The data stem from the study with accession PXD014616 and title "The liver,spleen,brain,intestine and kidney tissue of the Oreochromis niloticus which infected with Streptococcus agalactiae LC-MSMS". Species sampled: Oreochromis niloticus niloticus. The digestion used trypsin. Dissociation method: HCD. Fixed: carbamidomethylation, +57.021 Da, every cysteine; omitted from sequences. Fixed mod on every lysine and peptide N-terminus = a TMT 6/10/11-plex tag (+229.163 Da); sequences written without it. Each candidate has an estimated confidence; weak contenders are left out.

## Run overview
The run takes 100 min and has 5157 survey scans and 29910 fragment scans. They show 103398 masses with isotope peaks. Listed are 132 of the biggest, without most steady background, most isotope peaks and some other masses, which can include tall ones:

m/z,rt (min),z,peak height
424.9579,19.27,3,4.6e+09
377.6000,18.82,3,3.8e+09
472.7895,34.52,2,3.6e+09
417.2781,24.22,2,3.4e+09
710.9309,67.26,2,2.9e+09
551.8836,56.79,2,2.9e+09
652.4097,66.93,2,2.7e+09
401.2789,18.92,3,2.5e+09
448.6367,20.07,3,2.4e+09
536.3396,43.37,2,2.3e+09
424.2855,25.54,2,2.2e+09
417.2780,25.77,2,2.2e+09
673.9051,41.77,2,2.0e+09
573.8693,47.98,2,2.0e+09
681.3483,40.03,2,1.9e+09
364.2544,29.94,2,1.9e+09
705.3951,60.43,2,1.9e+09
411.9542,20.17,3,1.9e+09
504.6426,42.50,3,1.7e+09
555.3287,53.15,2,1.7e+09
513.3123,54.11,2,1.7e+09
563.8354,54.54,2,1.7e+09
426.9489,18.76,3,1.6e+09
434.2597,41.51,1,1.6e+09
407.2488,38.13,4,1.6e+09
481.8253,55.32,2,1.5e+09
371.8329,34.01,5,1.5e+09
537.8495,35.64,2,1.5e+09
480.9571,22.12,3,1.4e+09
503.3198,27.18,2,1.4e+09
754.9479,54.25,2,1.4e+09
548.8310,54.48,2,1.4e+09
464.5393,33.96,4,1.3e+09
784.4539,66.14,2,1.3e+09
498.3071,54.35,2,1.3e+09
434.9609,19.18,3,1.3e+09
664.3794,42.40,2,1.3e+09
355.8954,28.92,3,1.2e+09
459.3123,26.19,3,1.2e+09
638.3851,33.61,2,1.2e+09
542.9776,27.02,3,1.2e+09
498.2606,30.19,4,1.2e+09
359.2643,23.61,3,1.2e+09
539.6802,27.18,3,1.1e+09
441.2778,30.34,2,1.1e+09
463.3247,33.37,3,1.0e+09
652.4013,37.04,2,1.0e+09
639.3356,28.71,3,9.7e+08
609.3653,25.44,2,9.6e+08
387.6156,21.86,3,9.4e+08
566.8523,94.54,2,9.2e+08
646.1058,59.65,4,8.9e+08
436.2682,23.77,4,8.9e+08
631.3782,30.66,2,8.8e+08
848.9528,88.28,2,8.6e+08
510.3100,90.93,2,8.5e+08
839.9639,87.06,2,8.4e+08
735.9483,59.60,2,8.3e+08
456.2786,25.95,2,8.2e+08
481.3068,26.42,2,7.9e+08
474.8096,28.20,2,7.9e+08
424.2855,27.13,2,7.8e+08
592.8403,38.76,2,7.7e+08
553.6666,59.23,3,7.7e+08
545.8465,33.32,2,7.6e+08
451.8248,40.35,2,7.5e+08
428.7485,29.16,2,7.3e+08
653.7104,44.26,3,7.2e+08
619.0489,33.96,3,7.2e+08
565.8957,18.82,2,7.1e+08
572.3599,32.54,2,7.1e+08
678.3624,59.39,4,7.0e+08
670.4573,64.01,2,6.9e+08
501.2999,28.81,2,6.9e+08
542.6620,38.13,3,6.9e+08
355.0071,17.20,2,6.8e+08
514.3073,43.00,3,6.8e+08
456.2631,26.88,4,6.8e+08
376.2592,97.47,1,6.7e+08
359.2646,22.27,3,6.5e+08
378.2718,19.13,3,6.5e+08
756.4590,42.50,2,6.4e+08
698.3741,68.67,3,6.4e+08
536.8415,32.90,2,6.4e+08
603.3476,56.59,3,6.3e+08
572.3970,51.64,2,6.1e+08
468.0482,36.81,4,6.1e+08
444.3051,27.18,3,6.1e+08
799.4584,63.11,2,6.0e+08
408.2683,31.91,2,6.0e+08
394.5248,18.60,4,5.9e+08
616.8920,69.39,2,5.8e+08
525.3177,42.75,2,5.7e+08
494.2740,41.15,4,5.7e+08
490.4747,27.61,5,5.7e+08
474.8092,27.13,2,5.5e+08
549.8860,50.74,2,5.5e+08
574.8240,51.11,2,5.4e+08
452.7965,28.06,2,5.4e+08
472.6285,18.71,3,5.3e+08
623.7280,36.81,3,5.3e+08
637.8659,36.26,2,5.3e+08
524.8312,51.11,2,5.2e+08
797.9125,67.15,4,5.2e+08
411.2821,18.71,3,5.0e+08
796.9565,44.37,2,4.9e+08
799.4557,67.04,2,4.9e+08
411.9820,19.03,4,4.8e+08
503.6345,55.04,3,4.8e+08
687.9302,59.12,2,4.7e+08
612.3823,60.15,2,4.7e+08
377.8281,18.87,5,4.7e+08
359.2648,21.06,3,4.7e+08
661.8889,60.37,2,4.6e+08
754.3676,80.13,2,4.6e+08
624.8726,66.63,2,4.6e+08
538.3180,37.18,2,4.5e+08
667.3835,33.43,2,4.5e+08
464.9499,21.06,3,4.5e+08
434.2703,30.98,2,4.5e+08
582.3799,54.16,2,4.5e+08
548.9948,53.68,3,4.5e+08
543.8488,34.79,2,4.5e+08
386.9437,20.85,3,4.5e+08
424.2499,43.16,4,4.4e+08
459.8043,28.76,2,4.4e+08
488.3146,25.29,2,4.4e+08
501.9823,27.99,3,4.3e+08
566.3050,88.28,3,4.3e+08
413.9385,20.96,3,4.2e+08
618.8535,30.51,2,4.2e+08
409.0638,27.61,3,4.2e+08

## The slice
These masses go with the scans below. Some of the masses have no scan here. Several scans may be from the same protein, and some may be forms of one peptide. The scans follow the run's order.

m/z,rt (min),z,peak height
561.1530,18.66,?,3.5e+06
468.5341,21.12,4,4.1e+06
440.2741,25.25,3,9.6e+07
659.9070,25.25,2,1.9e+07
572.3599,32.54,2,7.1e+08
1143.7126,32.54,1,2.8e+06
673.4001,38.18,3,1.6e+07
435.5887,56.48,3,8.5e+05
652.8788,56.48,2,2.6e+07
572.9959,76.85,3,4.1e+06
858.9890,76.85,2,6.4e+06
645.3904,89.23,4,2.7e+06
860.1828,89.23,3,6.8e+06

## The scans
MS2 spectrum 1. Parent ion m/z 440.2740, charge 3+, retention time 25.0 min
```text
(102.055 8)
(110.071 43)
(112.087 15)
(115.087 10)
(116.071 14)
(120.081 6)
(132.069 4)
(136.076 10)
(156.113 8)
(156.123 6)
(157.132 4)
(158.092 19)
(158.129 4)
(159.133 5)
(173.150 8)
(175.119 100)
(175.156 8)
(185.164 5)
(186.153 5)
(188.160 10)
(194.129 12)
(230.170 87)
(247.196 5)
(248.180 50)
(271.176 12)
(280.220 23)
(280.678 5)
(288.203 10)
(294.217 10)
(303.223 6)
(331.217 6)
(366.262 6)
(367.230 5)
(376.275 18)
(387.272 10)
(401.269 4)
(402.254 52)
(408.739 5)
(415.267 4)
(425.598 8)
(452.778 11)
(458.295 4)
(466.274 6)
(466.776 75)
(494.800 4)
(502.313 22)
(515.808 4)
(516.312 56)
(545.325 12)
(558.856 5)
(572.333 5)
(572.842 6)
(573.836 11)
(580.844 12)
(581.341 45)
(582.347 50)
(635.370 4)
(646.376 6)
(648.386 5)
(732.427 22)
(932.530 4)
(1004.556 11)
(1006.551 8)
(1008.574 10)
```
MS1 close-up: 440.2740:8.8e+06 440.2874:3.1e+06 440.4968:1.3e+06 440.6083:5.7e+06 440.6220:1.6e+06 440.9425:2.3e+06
Interpretation: TKDEVIR (almost certain)
From: Collagen type VI alpha 3 chain (COL6A3, A0A669BIT2)
Peaks accounted for: 175.119 = y1, 288.203 = y2, 387.272 = y3, 516.312 = y4, 494.800 = y6++, 331.217 = b1, 402.254 = b3++, 466.776 = b4++, 158.092 = y1-NH3, 271.176 = y2-NH3, 303.223 = a1, 102.055 = imm E, 112.087 = imm R-NH3, 230.170 = intact tag

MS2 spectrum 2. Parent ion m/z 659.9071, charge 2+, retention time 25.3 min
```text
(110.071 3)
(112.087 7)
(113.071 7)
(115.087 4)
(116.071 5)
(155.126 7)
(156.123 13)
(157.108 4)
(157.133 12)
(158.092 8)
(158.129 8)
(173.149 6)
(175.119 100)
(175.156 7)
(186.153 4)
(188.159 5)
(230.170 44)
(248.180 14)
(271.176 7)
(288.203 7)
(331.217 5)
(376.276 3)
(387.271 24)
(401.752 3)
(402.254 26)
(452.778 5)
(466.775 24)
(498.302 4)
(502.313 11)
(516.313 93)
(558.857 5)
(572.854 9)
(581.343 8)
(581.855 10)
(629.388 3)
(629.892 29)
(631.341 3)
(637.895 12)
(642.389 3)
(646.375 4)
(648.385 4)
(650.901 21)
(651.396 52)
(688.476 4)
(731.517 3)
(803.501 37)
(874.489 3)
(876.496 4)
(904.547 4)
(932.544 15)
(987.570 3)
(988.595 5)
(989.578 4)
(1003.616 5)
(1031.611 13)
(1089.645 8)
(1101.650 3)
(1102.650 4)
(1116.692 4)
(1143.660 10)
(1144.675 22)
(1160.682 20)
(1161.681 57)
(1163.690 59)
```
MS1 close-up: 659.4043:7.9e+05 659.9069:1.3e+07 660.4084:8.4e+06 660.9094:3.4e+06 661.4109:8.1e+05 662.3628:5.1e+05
The same neutral mass as scan 1, in a different charge state and at about the same time. Recurring here: that scan's b1, b4++, y1, y2, y3 and y4.
Interpretation: TKDEVIR (almost certain)
From: Collagen type VI alpha 3 chain (COL6A3, A0A669BIT2)
Peaks accounted for: 175.119 = y1, 288.203 = y2, 387.271 = y3, 516.313 = y4, 631.341 = y5, 988.595 = y6, 331.217 = b1, 688.476 = b2, 803.501 = b3, 932.544 = b4, 466.775 = b4++, 1031.611 = b5, 572.854 = b6++, 157.108 = y1-H2O, 158.092 = y1-NH3, 271.176 = y2-NH3, 498.302 = y4-H2O, 904.547 = a4, 1003.616 = a5, 650.901 = precursor-H2O++, 651.396 = precursor-NH3++, 112.087 = imm R-NH3, 230.170 = intact tag

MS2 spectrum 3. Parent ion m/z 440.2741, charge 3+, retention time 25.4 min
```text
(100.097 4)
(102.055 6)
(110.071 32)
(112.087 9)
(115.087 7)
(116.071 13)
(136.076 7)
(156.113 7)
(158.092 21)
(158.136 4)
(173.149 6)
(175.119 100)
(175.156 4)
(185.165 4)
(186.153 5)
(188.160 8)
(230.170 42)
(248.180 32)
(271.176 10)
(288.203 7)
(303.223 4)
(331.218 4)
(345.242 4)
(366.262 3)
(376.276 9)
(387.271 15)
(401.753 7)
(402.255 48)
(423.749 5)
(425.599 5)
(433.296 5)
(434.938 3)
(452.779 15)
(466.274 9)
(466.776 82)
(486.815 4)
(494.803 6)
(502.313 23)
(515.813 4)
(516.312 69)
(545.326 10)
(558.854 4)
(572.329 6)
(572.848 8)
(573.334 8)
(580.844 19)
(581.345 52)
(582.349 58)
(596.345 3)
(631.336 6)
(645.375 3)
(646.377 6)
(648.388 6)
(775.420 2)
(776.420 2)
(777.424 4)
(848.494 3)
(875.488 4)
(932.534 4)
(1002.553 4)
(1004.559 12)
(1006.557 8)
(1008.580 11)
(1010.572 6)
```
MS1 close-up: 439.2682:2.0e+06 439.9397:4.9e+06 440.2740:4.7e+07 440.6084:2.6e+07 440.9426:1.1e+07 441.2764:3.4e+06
The same precursor as scan 1 and at about the same time. The peaks in common include that scan's b1, b3++, b4++, y1, y2, y3, y4 and y6++.
Interpretation: TKDEVIR (almost certain)
From: Collagen type VI alpha 3 chain (COL6A3, A0A669BIT2)
Peaks accounted for: 175.119 = y1, 288.203 = y2, 387.271 = y3, 516.312 = y4, 631.336 = y5, 494.803 = y6++, 331.218 = b1, 402.255 = b3++, 466.776 = b4++, 572.848 = b6++, 158.092 = y1-NH3, 271.176 = y2-NH3, 303.223 = a1, 102.055 = imm E, 112.087 = imm R-NH3, 230.170 = intact tag

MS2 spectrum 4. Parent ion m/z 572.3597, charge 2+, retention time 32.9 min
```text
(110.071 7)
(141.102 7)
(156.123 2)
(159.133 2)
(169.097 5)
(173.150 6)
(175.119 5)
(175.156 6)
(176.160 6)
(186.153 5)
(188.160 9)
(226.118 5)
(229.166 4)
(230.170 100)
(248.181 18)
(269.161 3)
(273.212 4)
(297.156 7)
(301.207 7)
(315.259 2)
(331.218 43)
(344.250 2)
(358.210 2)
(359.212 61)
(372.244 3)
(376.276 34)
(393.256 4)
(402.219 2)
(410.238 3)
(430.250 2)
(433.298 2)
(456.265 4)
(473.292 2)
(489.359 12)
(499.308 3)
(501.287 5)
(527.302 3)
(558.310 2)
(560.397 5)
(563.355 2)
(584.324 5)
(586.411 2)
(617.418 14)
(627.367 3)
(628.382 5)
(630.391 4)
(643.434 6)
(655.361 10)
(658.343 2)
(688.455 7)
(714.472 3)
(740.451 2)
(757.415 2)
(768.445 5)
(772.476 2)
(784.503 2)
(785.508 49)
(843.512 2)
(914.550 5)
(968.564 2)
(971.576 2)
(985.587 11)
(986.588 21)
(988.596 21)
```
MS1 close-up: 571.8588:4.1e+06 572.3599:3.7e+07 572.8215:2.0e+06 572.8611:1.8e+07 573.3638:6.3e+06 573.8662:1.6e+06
Interpretation: EPAGALK (highly likely)
From: Collagen type VI alpha 3 chain (COL6A3, A0A669BIT2)
Peaks accounted for: 376.276 = y1, 489.359 = y2, 560.397 = y3, 617.418 = y4, 688.455 = y5, 785.508 = y6, 393.256 = y6++, 359.212 = b1, 456.265 = b2, 527.302 = b3, 584.324 = b4, 655.361 = b5, 768.445 = b6, 331.218 = a1, 499.308 = a3, 627.367 = a5, 740.451 = a6, 563.355 = precursor-H2O++, 141.102 = internal PA-CO, 169.097 = internal PA, 226.118 = internal PAG, 297.156 = internal PAGA, 410.238 = internal PAGAL, 230.170 = intact tag
Probable second peptide in the scan: AAEGPLK/2 at m/z 572.36, with 372.244 = b2, 501.287 = b3, 558.310 = b4, 586.411 = y3, 643.434 = y4, 772.476 = y5, 843.512 = y6

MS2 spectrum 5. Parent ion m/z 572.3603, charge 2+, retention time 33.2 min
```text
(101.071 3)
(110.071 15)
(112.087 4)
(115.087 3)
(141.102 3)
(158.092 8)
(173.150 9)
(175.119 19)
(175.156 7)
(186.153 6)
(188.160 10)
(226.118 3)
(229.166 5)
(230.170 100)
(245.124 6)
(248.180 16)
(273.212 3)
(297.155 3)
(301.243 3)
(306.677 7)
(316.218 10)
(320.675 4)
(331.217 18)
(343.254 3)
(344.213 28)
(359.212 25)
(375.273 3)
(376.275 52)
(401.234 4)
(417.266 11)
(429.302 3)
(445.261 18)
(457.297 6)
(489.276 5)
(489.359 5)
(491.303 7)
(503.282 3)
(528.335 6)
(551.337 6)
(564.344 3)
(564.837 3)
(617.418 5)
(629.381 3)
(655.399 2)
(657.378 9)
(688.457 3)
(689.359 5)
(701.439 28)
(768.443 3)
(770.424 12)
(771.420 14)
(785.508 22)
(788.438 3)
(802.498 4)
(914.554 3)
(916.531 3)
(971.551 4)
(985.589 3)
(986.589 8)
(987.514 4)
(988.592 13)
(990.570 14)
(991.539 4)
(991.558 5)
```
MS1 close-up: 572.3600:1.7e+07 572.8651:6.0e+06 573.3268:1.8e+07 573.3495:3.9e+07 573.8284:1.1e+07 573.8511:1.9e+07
The same precursor as scan 4 and at about the same time. The peaks in common include scan 4's b1, b6, y1, y2, y4, y5 and y6.
Interpretation: EPAGALK (almost certain)
From: Collagen type VI alpha 3 chain (COL6A3, A0A669BIT2)
Peaks accounted for: 376.275 = y1, 489.359 = y2, 617.418 = y4, 688.457 = y5, 785.508 = y6, 359.212 = b1, 768.443 = b6, 331.217 = a1, 226.118 = internal PAG, 297.155 = internal PAGA, 230.170 = intact tag
Probable second peptide in the scan: NLAENISR/2 at m/z 573.33, with 175.119 = y1, 457.297 = b2, 489.276 = y4, 528.335 = b3, 657.378 = b4, 689.359 = y6, 771.420 = b5

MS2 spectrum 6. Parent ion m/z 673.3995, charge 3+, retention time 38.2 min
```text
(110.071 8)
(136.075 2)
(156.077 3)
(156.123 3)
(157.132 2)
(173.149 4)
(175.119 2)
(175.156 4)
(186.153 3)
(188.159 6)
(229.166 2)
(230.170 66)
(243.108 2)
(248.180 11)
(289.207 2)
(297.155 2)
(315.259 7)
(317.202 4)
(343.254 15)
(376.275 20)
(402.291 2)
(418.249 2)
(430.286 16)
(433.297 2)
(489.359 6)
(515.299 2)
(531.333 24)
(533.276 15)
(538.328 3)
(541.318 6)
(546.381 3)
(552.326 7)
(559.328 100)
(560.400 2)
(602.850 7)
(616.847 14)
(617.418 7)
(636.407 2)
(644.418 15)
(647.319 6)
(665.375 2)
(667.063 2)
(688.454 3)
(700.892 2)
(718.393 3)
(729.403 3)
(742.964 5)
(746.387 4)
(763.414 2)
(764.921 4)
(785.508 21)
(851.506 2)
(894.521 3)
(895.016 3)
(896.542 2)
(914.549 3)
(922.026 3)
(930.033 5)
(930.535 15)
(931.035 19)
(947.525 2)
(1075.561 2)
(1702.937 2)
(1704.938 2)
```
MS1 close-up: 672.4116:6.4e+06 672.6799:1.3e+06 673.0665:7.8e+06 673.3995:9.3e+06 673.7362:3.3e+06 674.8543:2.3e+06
Interpretation: STDNVKEPAGALK with an M+1 precursor (almost certain)
From: Collagen type VI alpha 3 chain (COL6A3, A0A669BIT2)
Peaks accounted for: 376.275 = y1, 489.359 = y2, 560.400 = y3, 617.418 = y4, 688.454 = y5, 785.508 = y6, 914.549 = y7, 636.407 = y8++, 742.964 = y10++, 317.202 = b1, 418.249 = b2, 533.276 = b3, 647.319 = b4, 746.387 = b5, 552.326 = b6++, 616.847 = b7++, 665.375 = b8++, 700.892 = b9++, 729.403 = b10++, 764.921 = b11++, 896.542 = y7-H2O, 289.207 = a1, 718.393 = a5, 667.063 = precursor-H2O+++, 297.155 = internal PAGA, 230.170 = intact tag

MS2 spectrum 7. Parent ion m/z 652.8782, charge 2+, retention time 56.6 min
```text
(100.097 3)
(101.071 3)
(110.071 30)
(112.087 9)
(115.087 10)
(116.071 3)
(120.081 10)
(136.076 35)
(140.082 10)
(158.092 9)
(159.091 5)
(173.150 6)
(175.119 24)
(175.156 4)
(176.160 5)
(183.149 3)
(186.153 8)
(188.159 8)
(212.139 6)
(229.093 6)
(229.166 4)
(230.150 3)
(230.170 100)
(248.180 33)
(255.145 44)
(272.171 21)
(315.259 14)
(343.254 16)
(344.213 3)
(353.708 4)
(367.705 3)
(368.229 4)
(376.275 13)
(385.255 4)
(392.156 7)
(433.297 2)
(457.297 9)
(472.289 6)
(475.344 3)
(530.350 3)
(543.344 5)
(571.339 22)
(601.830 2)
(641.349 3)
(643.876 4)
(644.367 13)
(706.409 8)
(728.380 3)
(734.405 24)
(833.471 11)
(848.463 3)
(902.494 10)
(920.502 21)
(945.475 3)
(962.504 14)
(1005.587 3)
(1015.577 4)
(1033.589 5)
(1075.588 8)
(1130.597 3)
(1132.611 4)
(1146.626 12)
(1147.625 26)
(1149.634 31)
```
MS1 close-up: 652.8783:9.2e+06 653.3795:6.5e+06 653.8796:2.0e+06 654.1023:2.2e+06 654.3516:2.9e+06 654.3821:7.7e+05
Interpretation: LNNYVSLPR (almost certain)
From: Collagen type VI alpha 3 chain (COL6A3, A0A669BIT2)
Peaks accounted for: 175.119 = y1, 272.171 = y2, 385.255 = y3, 472.289 = y4, 848.463 = y7, 962.504 = y8, 343.254 = b1, 457.297 = b2, 571.339 = b3, 734.405 = b4, 833.471 = b5, 920.502 = b6, 1033.589 = b7, 158.092 = y1-NH3, 255.145 = y2-NH3, 368.229 = y3-NH3, 945.475 = y8-NH3, 902.494 = b6-H2O, 1015.577 = b7-H2O, 315.259 = a1, 543.344 = a3, 706.409 = a4, 1005.587 = a7, 643.876 = precursor-H2O++, 644.367 = precursor-NH3++, 229.093 = internal NN, 392.156 = internal NNY, 112.087 = imm R-NH3, 136.076 = imm Y, 230.170 = intact tag

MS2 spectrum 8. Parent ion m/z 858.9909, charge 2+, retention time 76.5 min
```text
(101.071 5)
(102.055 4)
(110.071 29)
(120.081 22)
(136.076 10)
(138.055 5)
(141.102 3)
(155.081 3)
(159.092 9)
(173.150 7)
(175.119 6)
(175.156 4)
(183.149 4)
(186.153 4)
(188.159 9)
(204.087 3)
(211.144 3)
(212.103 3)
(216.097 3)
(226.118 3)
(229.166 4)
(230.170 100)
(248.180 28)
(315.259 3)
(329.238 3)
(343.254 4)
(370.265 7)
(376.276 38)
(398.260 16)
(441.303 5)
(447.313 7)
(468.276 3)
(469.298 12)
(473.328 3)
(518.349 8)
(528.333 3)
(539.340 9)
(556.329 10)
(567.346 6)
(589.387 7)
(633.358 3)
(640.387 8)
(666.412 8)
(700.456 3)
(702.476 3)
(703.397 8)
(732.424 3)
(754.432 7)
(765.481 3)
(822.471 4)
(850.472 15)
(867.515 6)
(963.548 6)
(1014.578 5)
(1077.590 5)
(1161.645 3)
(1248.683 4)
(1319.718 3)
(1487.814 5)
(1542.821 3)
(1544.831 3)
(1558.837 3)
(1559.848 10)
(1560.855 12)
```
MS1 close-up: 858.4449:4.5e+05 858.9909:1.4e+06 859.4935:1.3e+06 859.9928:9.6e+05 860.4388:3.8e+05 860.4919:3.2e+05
Interpretation: PAASFFLNTYK (almost certain)
From: Collagen type VI alpha 3 chain (COL6A3, A0A669BIT2)
Peaks accounted for: 376.276 = y1, 539.340 = y2, 640.387 = y3, 754.432 = y4, 867.515 = y5, 1014.578 = y6, 1161.645 = y7, 1248.683 = y8, 1319.718 = y9, 398.260 = b2, 469.298 = b3, 556.329 = b4, 703.397 = b5, 850.472 = b6, 963.548 = b7, 1077.590 = b8, 370.265 = a2, 441.303 = a3, 528.333 = a4, 822.471 = a6, 120.081 = imm F, 136.076 = imm Y, 230.170 = intact tag

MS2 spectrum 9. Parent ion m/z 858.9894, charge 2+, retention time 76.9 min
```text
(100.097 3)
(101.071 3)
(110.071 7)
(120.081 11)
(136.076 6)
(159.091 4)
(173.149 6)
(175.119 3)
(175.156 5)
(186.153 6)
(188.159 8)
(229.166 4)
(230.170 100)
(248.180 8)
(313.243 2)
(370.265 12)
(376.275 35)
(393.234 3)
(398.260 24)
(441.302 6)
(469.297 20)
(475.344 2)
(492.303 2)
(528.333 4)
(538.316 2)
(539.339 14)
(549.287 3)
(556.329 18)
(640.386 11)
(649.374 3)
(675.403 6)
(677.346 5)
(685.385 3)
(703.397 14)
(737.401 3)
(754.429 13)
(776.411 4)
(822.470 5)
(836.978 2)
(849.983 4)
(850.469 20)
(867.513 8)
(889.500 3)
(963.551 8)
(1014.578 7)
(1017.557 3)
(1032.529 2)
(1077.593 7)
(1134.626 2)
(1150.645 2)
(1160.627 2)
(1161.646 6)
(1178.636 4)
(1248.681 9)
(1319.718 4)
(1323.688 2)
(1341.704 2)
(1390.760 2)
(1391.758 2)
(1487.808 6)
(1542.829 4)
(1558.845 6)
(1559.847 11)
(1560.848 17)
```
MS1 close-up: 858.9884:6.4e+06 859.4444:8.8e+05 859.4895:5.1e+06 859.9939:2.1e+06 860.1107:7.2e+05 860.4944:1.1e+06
Same precursor as scan 8 and at about the same time. Shared peaks include scan 8's y2, y3, y4, y5, y6, y7, y8 and y9.
Interpretation: PAASFFLNTYK (almost certain)
From: Collagen type VI alpha 3 chain (COL6A3, A0A669BIT2)
Peaks accounted for: 376.275 = y1, 539.339 = y2, 640.386 = y3, 754.429 = y4, 867.513 = y5, 1014.578 = y6, 1161.646 = y7, 1248.681 = y8, 1319.718 = y9, 1390.760 = y10, 398.260 = b2, 469.297 = b3, 556.329 = b4, 703.397 = b5, 850.469 = b6, 963.551 = b7, 1077.593 = b8, 1178.636 = b9, 1341.704 = b10, 737.401 = y4-NH3, 538.316 = b4-H2O, 685.385 = b5-H2O, 1160.627 = b9-H2O, 1323.688 = b10-H2O, 370.265 = a2, 441.302 = a3, 528.333 = a4, 675.403 = a5, 822.470 = a6, 1150.645 = a9, 849.983 = precursor-H2O++, 120.081 = imm F, 136.076 = imm Y, 230.170 = intact tag, 1391.758 = y10 M+1

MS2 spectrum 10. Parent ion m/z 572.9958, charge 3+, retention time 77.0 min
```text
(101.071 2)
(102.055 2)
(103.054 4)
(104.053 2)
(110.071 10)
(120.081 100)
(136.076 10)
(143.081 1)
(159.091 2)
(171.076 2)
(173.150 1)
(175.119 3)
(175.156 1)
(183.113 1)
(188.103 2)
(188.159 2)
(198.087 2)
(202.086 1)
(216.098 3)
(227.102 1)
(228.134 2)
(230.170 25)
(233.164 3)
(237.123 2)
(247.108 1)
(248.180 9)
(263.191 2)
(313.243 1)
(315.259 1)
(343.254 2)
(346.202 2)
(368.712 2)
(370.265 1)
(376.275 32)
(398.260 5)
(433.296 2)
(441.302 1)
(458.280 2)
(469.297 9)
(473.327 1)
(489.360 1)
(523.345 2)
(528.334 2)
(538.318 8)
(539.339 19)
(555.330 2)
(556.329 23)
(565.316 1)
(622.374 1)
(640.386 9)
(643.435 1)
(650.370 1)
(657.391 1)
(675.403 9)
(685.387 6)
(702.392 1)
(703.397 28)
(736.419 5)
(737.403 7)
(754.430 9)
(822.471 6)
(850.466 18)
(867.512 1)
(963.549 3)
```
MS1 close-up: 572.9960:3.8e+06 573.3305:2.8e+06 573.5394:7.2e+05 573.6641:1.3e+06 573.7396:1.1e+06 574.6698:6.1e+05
Same neutral mass as scan 9, in a different charge state and at about the same time. Shared peaks include that scan's b5, b6, b7, y1, y2, y3, y4 and y5.
Interpretation: PAASFFLNTYK (almost certain)
From: Collagen type VI alpha 3 chain (COL6A3, A0A669BIT2)
Peaks accounted for: 376.275 = y1, 539.339 = y2, 640.386 = y3, 754.430 = y4, 867.512 = y5, 398.260 = b2, 469.297 = b3, 556.329 = b4, 703.397 = b5, 850.466 = b6, 963.549 = b7, 622.374 = y3-H2O, 736.419 = y4-H2O, 737.403 = y4-NH3, 368.712 = y4-H2O++, 538.318 = b4-H2O, 685.387 = b5-H2O, 370.265 = a2, 441.302 = a3, 528.334 = a4, 675.403 = a5, 822.471 = a6, 143.081 = internal AA, 188.103 = internal NT-CO, 198.087 = internal NT-H2O, 216.098 = internal NT, 228.134 = internal LN, 120.081 = imm F, 136.076 = imm Y, 230.170 = intact tag

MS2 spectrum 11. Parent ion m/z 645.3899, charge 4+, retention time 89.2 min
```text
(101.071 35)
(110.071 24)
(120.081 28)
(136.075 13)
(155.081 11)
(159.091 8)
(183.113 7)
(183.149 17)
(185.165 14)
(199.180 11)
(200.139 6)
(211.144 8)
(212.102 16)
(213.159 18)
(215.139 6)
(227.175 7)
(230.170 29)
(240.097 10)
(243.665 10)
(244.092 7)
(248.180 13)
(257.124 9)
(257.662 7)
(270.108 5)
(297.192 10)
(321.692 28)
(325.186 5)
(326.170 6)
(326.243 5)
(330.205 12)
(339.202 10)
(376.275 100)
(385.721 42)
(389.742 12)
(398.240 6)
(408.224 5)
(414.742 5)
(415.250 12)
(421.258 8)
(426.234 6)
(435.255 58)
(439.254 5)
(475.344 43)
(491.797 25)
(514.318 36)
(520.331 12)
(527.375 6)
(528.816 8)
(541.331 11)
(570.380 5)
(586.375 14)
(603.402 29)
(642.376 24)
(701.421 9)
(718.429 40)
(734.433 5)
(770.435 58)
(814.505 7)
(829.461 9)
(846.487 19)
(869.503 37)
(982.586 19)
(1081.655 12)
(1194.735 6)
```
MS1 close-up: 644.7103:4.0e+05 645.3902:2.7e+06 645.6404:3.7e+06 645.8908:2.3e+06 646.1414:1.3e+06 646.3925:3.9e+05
Interpretation: QGVQQVLVLITGGPLQDQVK (almost certain)
From: Collagen type VI alpha 3 chain (COL6A3, A0A669BIT2)
Peaks accounted for: 376.275 = y1, 475.344 = y2, 603.402 = y3, 718.429 = y4, 846.487 = y5, 528.816 = y7++, 415.250 = b2, 514.318 = b3, 642.376 = b4, 770.435 = b5, 869.503 = b6, 982.586 = b7, 1081.655 = b8, 1194.735 = b9, 586.375 = y3-NH3, 829.461 = y5-NH3, 414.742 = y5-H2O++, 155.081 = internal GP, 183.149 = internal PL-CO, 185.165 = internal VL-CO, 199.180 = internal LI-CO, 211.144 = internal PL, 212.102 = internal GGP, 213.159 = internal VL, 215.139 = internal IT, 227.175 = internal LI, 244.092 = internal QD, 257.124 = internal QQ, 325.186 = internal GGPL, 326.243 = internal LVL, 339.202 = internal PLQ, 101.071 = imm Q, 230.170 = intact tag

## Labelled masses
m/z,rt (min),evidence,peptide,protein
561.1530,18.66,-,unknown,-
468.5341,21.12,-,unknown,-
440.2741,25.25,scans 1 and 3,TKDEVIR,COL6A3
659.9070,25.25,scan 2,TKDEVIR,COL6A3
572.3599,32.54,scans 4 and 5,EPAGALK,COL6A3
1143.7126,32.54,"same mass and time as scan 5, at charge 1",EPAGALK,COL6A3
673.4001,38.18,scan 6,STDNVKEPAGALK with an M+1 precursor,COL6A3
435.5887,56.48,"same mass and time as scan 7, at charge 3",LNNYVSLPR,COL6A3
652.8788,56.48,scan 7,LNNYVSLPR,COL6A3
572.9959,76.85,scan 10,PAASFFLNTYK,COL6A3
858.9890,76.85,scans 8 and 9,PAASFFLNTYK,COL6A3
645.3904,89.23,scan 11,QGVQQVLVLITGGPLQDQVK,COL6A3
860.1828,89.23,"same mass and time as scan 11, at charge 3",QGVQQVLVLITGGPLQDQVK,COL6A3

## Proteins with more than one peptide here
- Scans 1, 2, 3, 4, 5, 6, 7, 8, 9, 10 and 11: 6 peptides of Collagen type VI alpha 3 chain (COL6A3, A0A669BIT2). These scans cover residues 754-773, 899-916, 967-979 and 1024-1032 of its 3165 residues.